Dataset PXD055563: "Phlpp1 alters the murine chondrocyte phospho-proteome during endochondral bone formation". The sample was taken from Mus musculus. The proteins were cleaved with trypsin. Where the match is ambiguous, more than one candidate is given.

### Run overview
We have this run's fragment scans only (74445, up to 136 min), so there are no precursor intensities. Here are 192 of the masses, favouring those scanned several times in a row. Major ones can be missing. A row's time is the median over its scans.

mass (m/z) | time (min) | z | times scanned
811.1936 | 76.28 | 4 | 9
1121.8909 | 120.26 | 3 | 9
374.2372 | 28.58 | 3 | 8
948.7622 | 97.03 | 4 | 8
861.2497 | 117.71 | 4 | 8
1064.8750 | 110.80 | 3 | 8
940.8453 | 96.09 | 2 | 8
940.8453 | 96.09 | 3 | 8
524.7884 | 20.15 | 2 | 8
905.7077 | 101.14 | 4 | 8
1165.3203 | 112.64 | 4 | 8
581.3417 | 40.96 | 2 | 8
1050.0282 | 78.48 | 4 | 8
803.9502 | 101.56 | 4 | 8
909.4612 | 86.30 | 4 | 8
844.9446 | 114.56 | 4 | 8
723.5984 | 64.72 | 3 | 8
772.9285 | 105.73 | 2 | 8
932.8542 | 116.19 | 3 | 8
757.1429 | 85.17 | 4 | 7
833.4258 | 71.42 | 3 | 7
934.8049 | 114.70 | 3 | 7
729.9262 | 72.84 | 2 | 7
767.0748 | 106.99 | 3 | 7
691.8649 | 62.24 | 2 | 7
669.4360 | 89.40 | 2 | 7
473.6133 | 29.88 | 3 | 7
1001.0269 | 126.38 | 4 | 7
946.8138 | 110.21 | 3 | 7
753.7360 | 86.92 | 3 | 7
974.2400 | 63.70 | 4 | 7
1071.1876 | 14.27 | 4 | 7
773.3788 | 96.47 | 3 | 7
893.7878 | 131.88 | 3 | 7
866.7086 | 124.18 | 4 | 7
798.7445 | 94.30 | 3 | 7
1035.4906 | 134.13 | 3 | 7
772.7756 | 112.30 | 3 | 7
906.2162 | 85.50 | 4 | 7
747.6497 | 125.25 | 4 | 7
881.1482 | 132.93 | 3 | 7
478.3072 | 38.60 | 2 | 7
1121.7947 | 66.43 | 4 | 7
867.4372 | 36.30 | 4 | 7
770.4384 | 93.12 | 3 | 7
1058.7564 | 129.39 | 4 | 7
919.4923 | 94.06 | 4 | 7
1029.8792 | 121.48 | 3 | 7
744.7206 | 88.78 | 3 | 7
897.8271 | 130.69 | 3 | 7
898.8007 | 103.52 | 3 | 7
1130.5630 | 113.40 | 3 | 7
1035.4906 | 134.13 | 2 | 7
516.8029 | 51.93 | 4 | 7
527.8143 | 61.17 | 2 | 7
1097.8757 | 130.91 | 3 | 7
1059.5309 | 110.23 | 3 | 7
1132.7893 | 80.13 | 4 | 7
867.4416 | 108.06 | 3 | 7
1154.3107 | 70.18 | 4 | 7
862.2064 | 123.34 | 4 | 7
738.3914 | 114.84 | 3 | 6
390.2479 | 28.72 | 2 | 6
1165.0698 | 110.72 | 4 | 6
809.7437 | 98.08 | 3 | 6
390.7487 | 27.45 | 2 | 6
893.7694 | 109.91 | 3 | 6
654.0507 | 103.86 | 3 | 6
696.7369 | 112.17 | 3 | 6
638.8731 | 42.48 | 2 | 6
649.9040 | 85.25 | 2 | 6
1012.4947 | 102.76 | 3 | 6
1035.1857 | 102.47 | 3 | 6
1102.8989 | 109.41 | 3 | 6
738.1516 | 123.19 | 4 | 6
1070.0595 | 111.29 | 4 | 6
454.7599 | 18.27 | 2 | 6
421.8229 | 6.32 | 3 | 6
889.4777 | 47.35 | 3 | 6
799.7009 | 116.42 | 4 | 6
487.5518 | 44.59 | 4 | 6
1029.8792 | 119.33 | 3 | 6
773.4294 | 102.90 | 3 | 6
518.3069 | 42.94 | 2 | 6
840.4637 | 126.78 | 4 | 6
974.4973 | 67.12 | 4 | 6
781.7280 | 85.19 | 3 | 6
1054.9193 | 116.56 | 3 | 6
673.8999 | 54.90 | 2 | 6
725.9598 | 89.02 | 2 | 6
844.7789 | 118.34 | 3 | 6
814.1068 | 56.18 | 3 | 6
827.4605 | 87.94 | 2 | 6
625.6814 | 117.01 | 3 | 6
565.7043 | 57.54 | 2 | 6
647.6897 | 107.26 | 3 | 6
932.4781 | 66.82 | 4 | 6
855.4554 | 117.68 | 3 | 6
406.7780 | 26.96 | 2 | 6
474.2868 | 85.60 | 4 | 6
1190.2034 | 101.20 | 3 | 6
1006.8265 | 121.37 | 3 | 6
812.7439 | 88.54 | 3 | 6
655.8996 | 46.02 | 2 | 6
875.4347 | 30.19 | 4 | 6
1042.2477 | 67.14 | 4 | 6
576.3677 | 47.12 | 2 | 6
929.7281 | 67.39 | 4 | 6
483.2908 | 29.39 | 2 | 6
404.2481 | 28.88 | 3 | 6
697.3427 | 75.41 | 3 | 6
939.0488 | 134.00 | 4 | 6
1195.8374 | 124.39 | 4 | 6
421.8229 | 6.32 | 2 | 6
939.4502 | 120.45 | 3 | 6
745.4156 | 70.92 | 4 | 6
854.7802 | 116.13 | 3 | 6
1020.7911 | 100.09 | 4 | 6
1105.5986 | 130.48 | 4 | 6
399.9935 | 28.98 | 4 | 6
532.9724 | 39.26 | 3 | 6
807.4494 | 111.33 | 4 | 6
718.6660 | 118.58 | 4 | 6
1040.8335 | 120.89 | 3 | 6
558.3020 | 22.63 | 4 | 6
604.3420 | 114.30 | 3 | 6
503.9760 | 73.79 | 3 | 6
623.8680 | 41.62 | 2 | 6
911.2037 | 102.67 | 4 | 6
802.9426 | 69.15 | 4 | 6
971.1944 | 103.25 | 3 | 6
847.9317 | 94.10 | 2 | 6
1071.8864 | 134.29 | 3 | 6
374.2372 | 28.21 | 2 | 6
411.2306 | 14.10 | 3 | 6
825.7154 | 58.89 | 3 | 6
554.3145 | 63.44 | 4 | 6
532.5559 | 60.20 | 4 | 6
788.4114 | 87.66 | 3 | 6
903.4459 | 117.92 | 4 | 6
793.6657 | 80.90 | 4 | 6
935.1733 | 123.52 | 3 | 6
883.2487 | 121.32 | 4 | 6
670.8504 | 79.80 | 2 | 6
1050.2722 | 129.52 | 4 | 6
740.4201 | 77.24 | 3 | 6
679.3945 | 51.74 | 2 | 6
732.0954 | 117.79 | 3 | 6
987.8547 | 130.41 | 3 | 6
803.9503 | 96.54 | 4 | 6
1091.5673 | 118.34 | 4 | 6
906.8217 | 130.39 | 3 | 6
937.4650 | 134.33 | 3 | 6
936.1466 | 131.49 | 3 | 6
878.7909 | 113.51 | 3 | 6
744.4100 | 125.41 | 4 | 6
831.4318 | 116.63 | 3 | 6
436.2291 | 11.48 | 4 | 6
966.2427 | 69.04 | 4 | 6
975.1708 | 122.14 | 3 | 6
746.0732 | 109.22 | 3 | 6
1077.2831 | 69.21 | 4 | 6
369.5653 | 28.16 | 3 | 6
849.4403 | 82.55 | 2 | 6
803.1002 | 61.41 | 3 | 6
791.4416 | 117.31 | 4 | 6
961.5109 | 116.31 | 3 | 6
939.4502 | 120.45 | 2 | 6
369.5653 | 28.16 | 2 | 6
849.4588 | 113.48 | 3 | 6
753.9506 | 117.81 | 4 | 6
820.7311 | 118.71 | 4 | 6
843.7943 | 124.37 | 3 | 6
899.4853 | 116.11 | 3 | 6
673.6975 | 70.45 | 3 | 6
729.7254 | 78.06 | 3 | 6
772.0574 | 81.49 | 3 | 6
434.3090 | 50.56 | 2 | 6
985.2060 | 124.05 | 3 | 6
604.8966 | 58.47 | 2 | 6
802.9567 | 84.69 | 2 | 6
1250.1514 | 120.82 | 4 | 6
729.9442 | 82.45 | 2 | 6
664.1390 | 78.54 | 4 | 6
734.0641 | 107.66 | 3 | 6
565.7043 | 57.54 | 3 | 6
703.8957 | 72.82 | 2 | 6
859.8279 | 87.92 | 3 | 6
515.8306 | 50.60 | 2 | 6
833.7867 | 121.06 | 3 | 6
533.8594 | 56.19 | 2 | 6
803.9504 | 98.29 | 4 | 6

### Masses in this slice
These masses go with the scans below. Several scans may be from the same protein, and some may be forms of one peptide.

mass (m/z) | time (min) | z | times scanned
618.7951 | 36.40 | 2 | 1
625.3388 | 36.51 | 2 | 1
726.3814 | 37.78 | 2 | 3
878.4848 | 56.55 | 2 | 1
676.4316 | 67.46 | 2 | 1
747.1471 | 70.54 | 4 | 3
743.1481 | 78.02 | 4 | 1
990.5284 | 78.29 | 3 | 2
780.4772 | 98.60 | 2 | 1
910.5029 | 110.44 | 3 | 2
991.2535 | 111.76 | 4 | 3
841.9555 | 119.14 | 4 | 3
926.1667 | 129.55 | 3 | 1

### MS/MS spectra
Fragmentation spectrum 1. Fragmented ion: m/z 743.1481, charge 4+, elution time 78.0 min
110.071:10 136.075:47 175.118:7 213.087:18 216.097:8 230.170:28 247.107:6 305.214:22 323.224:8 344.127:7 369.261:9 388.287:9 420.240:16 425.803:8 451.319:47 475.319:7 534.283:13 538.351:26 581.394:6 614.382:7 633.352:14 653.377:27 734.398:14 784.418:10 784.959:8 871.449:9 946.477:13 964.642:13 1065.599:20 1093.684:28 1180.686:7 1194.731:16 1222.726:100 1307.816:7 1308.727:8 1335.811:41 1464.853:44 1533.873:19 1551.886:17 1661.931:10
Annotated peaks: 136.075 immonium Y | 216.097 int(SQ) | 305.214 whole tag | 369.261 b1++ | 425.803 b2++ | 451.319 y1+ | 538.351 y2+ | 653.377 y3+ | 784.418 y4+ | 871.449 y5+ | 964.642 b3+ | 1093.684 b4+ | 1194.731 a5+ | 1222.726 b5+ | 1307.816 a6+ | 1335.811 b6+ | 1464.853 b7+ | 1533.873 b8-H2O+ | 1551.886 b8+ | 1661.931 b9-H2O+
Likeliest peptide: (+304.21)-K(+304.21)INEELESQYQQSMDSK(+304.21)
Probability correct: 99%
Protein: Small acidic protein (Smap, Q9R0P4)

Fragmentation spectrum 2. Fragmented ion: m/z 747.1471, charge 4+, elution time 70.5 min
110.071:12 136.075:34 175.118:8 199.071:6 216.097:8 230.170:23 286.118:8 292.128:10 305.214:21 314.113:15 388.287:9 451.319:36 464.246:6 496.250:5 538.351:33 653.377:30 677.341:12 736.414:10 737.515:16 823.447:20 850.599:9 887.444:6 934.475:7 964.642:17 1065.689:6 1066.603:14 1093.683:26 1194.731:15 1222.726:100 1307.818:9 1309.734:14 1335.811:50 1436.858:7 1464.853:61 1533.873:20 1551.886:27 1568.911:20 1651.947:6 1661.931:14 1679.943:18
Against scan 1, this peptide measures about 16.00 Da heavier. Shared peaks include that scan's b4+, b5+, b6+, b7+, b8+, y1+, y2+ and y3+. Shifted by that mass: scan 1's y5+ to 887.444.
Annotated peaks: 136.075 immonium Y | 216.097 int(SQ) | 292.128 int(QY) | 305.214 whole tag | 451.319 y1+ | 538.351 y2+ | 653.377 y3+ | 736.414 y4-CH4SO+ | 737.515 b1+ | 823.447 y5-CH4SO+ | 850.599 b2+ | 887.444 y5+ | 964.642 b3+ | 1065.689 a4+ | 1093.683 b4+ | 1194.731 a5+ | 1222.726 b5+ | 1307.818 a6+ | 1335.811 b6+ | 1436.858 a7+ | 1464.853 b7+ | 1533.873 b8-H2O+ | 1551.886 b8+ | 1651.947 a9+ | 1661.931 b9-H2O+ | 1679.943 b9+
Likeliest peptide: (+304.21)-K(+304.21)INEELESQYQQSM(+15.99)DSK(+304.21)
Probability correct: 99%
Protein: Small acidic protein (Smap, Q9R0P4)

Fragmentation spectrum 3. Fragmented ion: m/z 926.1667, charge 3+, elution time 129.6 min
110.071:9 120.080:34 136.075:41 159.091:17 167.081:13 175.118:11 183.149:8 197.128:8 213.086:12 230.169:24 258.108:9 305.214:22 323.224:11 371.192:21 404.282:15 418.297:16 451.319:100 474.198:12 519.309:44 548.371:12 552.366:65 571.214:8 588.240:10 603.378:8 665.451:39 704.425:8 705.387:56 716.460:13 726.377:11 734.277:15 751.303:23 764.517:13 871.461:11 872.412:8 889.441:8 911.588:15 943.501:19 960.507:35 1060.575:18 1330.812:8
Annotated peaks: 120.080 immonium F | 136.075 immonium Y | 213.086 int(PD) | 258.108 int(EQ) | 305.214 whole tag | 371.192 b3+ | 451.319 y1+ | 474.198 int(PDFN) | 552.366 y2+ | 588.240 int(PDFNN) | 665.451 y3+ | 726.377 b6+ | 751.303 int(PDFNNY) | 764.517 y4+ | 872.412 b7-NH3+ | 889.441 b7+ | 911.588 y5+
Likeliest peptide: LEQLNQYPDFNNYLIFVLTK(+304.21)
Probability correct: 90%
Protein: Transportin-1 (Tnpo1, Q8BFY9)

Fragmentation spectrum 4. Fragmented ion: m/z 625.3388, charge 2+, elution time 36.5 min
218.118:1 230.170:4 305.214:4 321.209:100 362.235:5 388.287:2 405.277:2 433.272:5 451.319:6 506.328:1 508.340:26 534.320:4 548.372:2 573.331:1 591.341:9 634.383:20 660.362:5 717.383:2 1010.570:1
Annotated peaks: 305.214 whole tag | 362.235 b1+ | 405.277 a2+ | 433.272 b2+ | 451.319 y1+ | 506.328 a3+ | 508.340 y2+ | 534.320 b3+ | 573.331 b4-H2O+ | 591.341 b4+
Likeliest peptide: (+304.21)-GATGC(+47.98)GK(+304.21)
Probability correct: 90%
Protein: ATP-dependent RNA helicase A (Dhx9, O70133)

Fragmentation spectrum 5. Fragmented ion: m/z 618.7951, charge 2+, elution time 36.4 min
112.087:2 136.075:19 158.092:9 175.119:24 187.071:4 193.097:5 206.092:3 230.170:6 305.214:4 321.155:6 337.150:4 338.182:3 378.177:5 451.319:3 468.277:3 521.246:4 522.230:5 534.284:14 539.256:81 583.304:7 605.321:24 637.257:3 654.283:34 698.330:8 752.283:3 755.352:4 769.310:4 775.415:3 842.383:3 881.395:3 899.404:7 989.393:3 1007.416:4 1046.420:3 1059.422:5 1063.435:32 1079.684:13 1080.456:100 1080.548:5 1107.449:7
Annotated peaks: 112.087 immonium R-NH3 | 136.075 immonium Y | 158.092 y1-NH3+ | 175.119 y1+ | 305.214 whole tag | 321.155 y2-NH3+ | 338.182 y2+ | 378.177 y3-NH3+ | 468.277 b1+ | 521.246 y5-H2O+ | 522.230 y5-NH3+ | 539.256 y5+ | 583.304 b2+ | 637.257 y6-NH3+ | 654.283 y6+ | 698.330 b3+ | 752.283 y7-NH3+ | 755.352 b4+ | 769.310 y7+ | 842.383 b5+ | 881.395 b6-H2O+ | 899.404 b6+
Likeliest peptide: (+304.21)-YDN(+0.98)GSGYR
Probability correct: 99%
Protein: ATP-dependent RNA helicase A (Dhx9, O70133)

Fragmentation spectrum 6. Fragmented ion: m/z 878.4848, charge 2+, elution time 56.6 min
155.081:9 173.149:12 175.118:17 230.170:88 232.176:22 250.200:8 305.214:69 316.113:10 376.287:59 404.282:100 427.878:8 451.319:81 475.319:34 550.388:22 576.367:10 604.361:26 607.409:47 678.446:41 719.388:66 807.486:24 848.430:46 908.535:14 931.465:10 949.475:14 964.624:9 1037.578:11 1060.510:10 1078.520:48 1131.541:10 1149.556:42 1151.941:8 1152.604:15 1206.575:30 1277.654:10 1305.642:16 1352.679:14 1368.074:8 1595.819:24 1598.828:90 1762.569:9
Annotated peaks: 305.214 whole tag | 316.113 int(AED) | 376.287 a1+ | 404.282 b1+ | 451.319 y1+ | 475.319 b2+ | 550.388 y2+ | 576.367 a3+ | 604.361 b3+ | 607.409 y3+ | 678.446 y4+ | 719.388 b4+ | 807.486 y5+ | 848.430 b5+ | 908.535 y6+ | 931.465 b6-H2O+ | 949.475 b6+ | 1037.578 y7+ | 1060.510 b7-H2O+ | 1078.520 b7+ | 1131.541 b8-H2O+ | 1149.556 b8+ | 1152.604 y8+ | 1206.575 b9+ | 1277.654 a10+ | 1305.642 b10+ | 1352.679 y10+
Likeliest peptide: (+304.21)-VAEDETEAGVK(+304.21)
Probability correct: 99%
Protein: Amino acid transporter heavy chain SLC3A2 (Slc3a2, P10852)

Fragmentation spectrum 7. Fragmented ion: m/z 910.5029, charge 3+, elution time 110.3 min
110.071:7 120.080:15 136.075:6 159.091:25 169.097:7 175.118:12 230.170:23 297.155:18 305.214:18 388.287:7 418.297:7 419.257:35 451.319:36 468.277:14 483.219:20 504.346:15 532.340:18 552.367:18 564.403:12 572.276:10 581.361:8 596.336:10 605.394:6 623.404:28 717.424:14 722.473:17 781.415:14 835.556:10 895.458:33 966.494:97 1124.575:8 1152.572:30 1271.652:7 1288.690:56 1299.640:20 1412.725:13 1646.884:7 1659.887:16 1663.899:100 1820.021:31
Annotated peaks: 120.080 immonium F | 136.075 immonium Y | 159.091 immonium W | 169.097 int(PA) | 297.155 int(PAQ) | 305.214 whole tag | 451.319 y1+ | 468.277 b1+ | 483.219 int(PAQAD) | 552.367 y2+ | 596.336 b2+ | 605.394 y3-H2O+ | 623.404 y3+ | 722.473 y4+ | 781.415 b4+ | 835.556 y5+ | 895.458 b5+ | 966.494 b6+ | 1124.575 a7+ | 1152.572 b7+ | 1271.652 a8+ | 1299.640 b8+ | 1412.725 b9+
Likeliest peptide: (+304.21)-YQGQNAWFLPAQADIVATK(+304.21)
Probability correct: 99%
Protein: Amino acid transporter heavy chain SLC3A2 (Slc3a2, P10852)

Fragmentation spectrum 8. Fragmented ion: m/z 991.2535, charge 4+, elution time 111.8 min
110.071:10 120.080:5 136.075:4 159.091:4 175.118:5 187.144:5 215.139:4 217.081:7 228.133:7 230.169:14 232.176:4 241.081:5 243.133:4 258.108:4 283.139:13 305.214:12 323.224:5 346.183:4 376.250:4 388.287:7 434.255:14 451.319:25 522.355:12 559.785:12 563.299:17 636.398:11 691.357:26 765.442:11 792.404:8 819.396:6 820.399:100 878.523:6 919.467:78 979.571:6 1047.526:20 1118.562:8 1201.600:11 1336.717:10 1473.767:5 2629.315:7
Annotated peaks: 110.071 immonium H | 159.091 immonium W | 187.144 int(TL-CO) | 215.139 int(TL) | 217.081 int(ES) | 228.133 int(VQ) | 243.133 int(LE) | 258.108 int(EQ) | 305.214 whole tag | 434.255 b1+ | 451.319 y1+ | 522.355 y2+ | 563.299 b2+ | 636.398 y3+ | 691.357 b3+ | 765.442 y4+ | 792.404 a4+ | 820.399 b4+ | 878.523 y5+ | 919.467 b5+ | 979.571 y6+ | 1047.526 b6+ | 1118.562 b7+ | 1201.600 b8-H2O+ | 1336.717 y9+ | 1473.767 y10+
Likeliest peptide: (+304.21)-EEQEVQATLESEEVDLNAGLHGNWTLENAK(+304.21)
Probability correct: 99%
Protein: ATP-dependent RNA helicase A (Dhx9, O70133)

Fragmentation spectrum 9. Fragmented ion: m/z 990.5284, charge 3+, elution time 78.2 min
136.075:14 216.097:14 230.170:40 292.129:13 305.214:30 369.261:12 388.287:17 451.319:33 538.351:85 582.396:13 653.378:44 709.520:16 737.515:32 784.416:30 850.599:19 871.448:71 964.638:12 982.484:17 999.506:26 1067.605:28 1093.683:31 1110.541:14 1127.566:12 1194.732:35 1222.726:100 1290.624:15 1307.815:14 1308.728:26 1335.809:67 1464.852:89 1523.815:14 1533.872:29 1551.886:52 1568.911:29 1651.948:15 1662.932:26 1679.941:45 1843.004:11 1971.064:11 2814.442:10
The same neutral mass as scan 1, in a different charge state and at about the same time. Recurring here: scan 1's b6+, b7+, b8+, y1+, y2+, y3+, y4+ and y5+.
Annotated peaks: 136.075 immonium Y | 216.097 int(SQ) | 292.129 int(QY) | 305.214 whole tag | 369.261 b1++ | 451.319 y1+ | 538.351 y2+ | 653.378 y3+ | 709.520 a1+ | 737.515 b1+ | 784.416 y4+ | 850.599 b2+ | 871.448 y5+ | 964.638 b3+ | 982.484 y6-NH3+ | 999.506 y6+ | 1093.683 b4+ | 1110.541 y7-NH3+ | 1127.566 y7+ | 1194.732 a5+ | 1222.726 b5+ | 1290.624 y8+ | 1307.815 a6+ | 1335.809 b6+ | 1464.852 b7+ | 1533.872 b8-H2O+ | 1551.886 b8+ | 1651.948 a9+ | 1679.941 b9+ | 1843.004 b10+ | 1971.064 b11+
Likeliest peptide: (+304.21)-K(+304.21)INEELESQYQQSMDSK(+304.21)
Probability correct: 99%
Protein: Small acidic protein (Smap, Q9R0P4)

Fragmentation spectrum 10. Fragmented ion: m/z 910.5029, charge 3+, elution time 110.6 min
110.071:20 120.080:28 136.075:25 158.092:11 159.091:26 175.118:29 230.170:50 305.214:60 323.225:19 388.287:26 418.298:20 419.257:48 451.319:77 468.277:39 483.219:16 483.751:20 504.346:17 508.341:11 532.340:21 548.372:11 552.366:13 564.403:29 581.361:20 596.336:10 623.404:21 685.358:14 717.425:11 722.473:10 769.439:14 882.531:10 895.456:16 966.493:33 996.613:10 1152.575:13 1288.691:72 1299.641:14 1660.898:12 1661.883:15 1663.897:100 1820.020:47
Same precursor as scan 7 and at about the same time. The peaks in common include that scan's b5+, b6+, b7+, b8+, y1+, y2+, y3+ and y4+.
Annotated peaks: 120.080 immonium F | 136.075 immonium Y | 159.091 immonium W | 305.214 whole tag | 451.319 y1+ | 468.277 b1+ | 483.219 int(PAQAD) | 552.366 y2+ | 596.336 b2+ | 623.404 y3+ | 722.473 y4+ | 895.456 b5+ | 966.493 b6+ | 1152.575 b7+ | 1299.641 b8+
Likeliest peptide: (+304.21)-YQGQNAWFLPAQADIVATK(+304.21)
Probability correct: 99%
Protein: Amino acid transporter heavy chain SLC3A2 (Slc3a2, P10852)

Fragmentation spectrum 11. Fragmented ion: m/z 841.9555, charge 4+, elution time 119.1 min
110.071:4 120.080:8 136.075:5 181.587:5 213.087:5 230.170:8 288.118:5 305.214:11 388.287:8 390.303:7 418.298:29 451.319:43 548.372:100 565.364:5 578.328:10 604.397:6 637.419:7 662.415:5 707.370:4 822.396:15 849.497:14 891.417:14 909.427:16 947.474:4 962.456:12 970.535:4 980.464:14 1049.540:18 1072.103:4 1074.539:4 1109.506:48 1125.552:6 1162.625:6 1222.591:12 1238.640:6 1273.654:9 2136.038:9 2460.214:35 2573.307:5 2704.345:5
Annotated peaks: 288.118 int(SAE) | 305.214 whole tag | 390.303 a1+ | 418.298 b1+ | 451.319 y1+ | 548.372 y2+ | 578.328 b2+ | 707.370 b3+ | 822.396 b4+ | 891.417 b5-H2O+ | 909.427 b5+ | 962.456 b6-H2O+ | 980.464 b6+ | 1072.103 y16++ | 1109.506 b7+ | 1222.591 b8+ | 2136.038 b16+ | 2460.214 b19+ | 2573.307 b20+ | 2704.345 b21+
Likeliest peptide: (+304.21)-IC(+57.02)EDSAEILDSDVLDRPLNIMIPK(+304.21)
Probability correct: 99%
Protein: Transportin-1 (Tnpo1, Q8BFY9)
Probably co-isolated: (+304.21)-ISVGSDADLVIWDPDSVK(+304.21), charge 3, m/z 842.13; its peaks: 604.397 b3+ | 637.419 y3+ | 849.497 y5+ | 1049.540 b8+ | 1162.625 b9+

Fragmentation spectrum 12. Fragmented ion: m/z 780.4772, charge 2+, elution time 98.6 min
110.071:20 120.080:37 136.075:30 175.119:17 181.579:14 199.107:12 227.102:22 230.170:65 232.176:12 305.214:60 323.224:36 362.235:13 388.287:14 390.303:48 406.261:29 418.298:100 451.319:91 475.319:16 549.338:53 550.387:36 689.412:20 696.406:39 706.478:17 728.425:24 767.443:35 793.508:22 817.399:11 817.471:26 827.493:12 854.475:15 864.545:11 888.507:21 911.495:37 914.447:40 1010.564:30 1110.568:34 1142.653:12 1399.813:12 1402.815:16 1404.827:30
Annotated peaks: 120.080 immonium F | 305.214 whole tag | 390.303 a1+ | 418.298 b1+ | 451.319 y1+ | 549.338 b2+ | 550.387 y2+ | 696.406 b3+ | 706.478 y4+ | 767.443 b4+ | 793.508 y5+ | 854.475 b5+ | 864.545 y6+ | 911.495 b6+ | 1010.564 b7+ | 1142.653 y8+
Likeliest peptide: (+304.21)-LMFASGVVK(+304.21)
Probability correct: 99%
Protein: Lipase maturation factor 2 (Lmf2, Q8C3X8)

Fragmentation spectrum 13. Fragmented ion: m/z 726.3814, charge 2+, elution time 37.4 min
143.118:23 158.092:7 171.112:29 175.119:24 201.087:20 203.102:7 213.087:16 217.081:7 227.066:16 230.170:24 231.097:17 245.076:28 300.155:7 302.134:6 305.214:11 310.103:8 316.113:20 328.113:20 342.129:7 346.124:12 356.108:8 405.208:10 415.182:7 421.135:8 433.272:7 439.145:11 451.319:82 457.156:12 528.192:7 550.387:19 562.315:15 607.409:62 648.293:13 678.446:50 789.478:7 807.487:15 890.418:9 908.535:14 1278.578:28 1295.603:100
Relative to scan 6, this peptide measures about 304.21 Da lighter. Shared peaks include that scan's y1+, y2+, y3+, y4+, y5+ and y6+. Shifted by that mass: that scan's b2+ to 171.112, b3+ to 300.155, b4+ to 415.182.
Annotated peaks: 143.118 a2+ | 171.112 b2+ | 300.155 b3+ | 302.134 int(TEA) | 305.214 whole tag | 316.113 int(AED) | 328.113 int(DET-H2O) | 346.124 int(DET) | 415.182 b4+ | 451.319 y1+ | 550.387 y2+ | 607.409 y3+ | 678.446 y4+ | 789.478 y5-H2O+ | 807.487 y5+ | 908.535 y6+
Likeliest peptide: VAEDETEAGVK(+304.21)
Probability correct: 99%
Protein: Amino acid transporter heavy chain SLC3A2 (Slc3a2, P10852)

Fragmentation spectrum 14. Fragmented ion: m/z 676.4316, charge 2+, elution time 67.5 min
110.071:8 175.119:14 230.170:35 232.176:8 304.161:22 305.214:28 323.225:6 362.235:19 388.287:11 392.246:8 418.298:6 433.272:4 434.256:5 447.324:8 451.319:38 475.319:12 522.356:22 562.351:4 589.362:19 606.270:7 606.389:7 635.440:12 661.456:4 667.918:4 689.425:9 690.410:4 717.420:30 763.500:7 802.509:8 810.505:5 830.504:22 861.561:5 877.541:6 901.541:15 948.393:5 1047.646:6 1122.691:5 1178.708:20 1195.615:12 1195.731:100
Annotated peaks: 305.214 whole tag | 362.235 b1+ | 447.324 a2+ | 451.319 y1+ | 475.319 b2+ | 522.356 y2+ | 589.362 b3+ | 635.440 y3+ | 667.918 prec-NH3++ | 689.425 a4+ | 717.420 b4+ | 763.500 y4+ | 802.509 a5+ | 830.504 b5+ | 877.541 y5+ | 901.541 b6+
Likeliest peptide: (+304.21)-GLNQLAK(+304.21)
Probability correct: 90%
Protein: Exosome complex exonuclease RRP44 (Dis3, Q9CSH3)

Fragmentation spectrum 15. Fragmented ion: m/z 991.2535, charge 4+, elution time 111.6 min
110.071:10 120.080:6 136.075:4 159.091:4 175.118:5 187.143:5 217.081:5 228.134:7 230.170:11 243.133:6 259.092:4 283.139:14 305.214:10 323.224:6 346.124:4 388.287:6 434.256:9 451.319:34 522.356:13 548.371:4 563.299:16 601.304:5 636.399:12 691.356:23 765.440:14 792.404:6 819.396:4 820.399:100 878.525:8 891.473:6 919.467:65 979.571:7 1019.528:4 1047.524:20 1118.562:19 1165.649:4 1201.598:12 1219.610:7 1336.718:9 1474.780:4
The same precursor as scan 8 and at about the same time. The peaks in common include that scan's b7+, y1+, y2+, y3+, y4+, y5+, y6+ and y9+.
Annotated peaks: 110.071 immonium H | 159.091 immonium W | 217.081 int(ES) | 228.134 int(VQ) | 243.133 int(LE) | 259.092 int(EE) | 305.214 whole tag | 346.124 int(ESE) | 434.256 b1+ | 451.319 y1+ | 522.356 y2+ | 563.299 b2+ | 636.399 y3+ | 691.356 b3+ | 765.440 y4+ | 792.404 a4+ | 820.399 b4+ | 878.525 y5+ | 891.473 a5+ | 919.467 b5+ | 979.571 y6+ | 1019.528 a6+ | 1047.524 b6+ | 1118.562 b7+ | 1165.649 y7+ | 1201.598 b8-H2O+ | 1219.610 b8+ | 1336.718 y9+
Likeliest peptide: (+304.21)-EEQEVQATLESEEVDLNAGLHGNWTLENAK(+304.21)
Probability correct: 99%
Protein: ATP-dependent RNA helicase A (Dhx9, O70133)

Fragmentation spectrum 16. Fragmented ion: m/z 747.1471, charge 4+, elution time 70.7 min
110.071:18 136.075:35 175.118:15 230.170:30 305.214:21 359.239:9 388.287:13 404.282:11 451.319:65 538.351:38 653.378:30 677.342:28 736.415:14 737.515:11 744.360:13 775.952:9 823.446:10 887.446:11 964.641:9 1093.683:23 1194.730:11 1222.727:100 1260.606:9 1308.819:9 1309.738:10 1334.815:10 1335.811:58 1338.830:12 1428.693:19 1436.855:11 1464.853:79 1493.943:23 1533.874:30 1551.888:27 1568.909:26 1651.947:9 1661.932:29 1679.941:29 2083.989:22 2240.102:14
Same precursor as scan 2 and at about the same time. The peaks in common include that scan's b6+, b7+, b8+, b9+, y1+, y2+, y3+ and y5+.
Annotated peaks: 136.075 immonium Y | 305.214 whole tag | 451.319 y1+ | 538.351 y2+ | 653.378 y3+ | 736.415 y4-CH4SO+ | 737.515 b1+ | 823.446 y5-CH4SO+ | 887.446 y5+ | 964.641 b3+ | 1093.683 b4+ | 1194.730 a5+ | 1222.727 b5+ | 1335.811 b6+ | 1436.855 a7+ | 1464.853 b7+ | 1533.874 b8-H2O+ | 1551.888 b8+ | 1651.947 a9+ | 1661.932 b9-H2O+ | 1679.941 b9+
Likeliest peptide: (+304.21)-K(+304.21)INEELESQYQQSM(+15.99)DSK(+304.21)
Probability correct: 99%
Protein: Small acidic protein (Smap, Q9R0P4)
Probably co-isolated: (+304.21)-EDGAHPADTQDVVEDALR, charge 3, m/z 748.03; its peaks: 175.118 y1+ | 359.239 y3+ | 677.342 b4+ | 1260.606 y11+ | 1428.693 y13+

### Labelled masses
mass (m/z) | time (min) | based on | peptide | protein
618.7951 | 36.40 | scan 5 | (+304.21)-YDN(+0.98)GSGYR | Dhx9
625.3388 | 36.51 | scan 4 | (+304.21)-GATGC(+47.98)GK(+304.21) | Dhx9
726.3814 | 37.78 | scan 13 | VAEDETEAGVK(+304.21) | Slc3a2
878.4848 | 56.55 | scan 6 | (+304.21)-VAEDETEAGVK(+304.21) | Slc3a2
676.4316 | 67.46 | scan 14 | (+304.21)-GLNQLAK(+304.21) | Dis3
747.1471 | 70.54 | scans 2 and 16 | (+304.21)-K(+304.21)INEELESQYQQSM(+15.99)DSK(+304.21) | Smap
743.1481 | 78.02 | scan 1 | (+304.21)-K(+304.21)INEELESQYQQSMDSK(+304.21) | Smap
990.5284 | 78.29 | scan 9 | (+304.21)-K(+304.21)INEELESQYQQSMDSK(+304.21) | Smap
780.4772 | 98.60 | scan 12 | (+304.21)-LMFASGVVK(+304.21) | Lmf2
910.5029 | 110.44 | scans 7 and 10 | (+304.21)-YQGQNAWFLPAQADIVATK(+304.21) | Slc3a2
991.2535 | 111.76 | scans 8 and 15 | (+304.21)-EEQEVQATLESEEVDLNAGLHGNWTLENAK(+304.21) | Dhx9
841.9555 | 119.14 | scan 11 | (+304.21)-IC(+57.02)EDSAEILDSDVLDRPLNIMIPK(+304.21) | Tnpo1
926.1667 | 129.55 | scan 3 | LEQLNQYPDFNNYLIFVLTK(+304.21) | Tnpo1

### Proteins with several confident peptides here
- Scans 3 and 11: 2 peptides of Transportin-1 (Tnpo1, Q8BFY9). These scans cover residues 45-64 and 163-186 of its 898 residues.
- Scans 4, 5, 8 and 15: 3 peptides of ATP-dependent RNA helicase A (Dhx9, O70133). These scans cover residues 155-184, 413-419 and 1168-1175 of its 1380 residues.
- Scans 6, 7, 10 and 13: 2 peptides of Amino acid transporter heavy chain SLC3A2 (Slc3a2, P10852). These scans cover residues 43-53 and 205-223 of its 526 residues.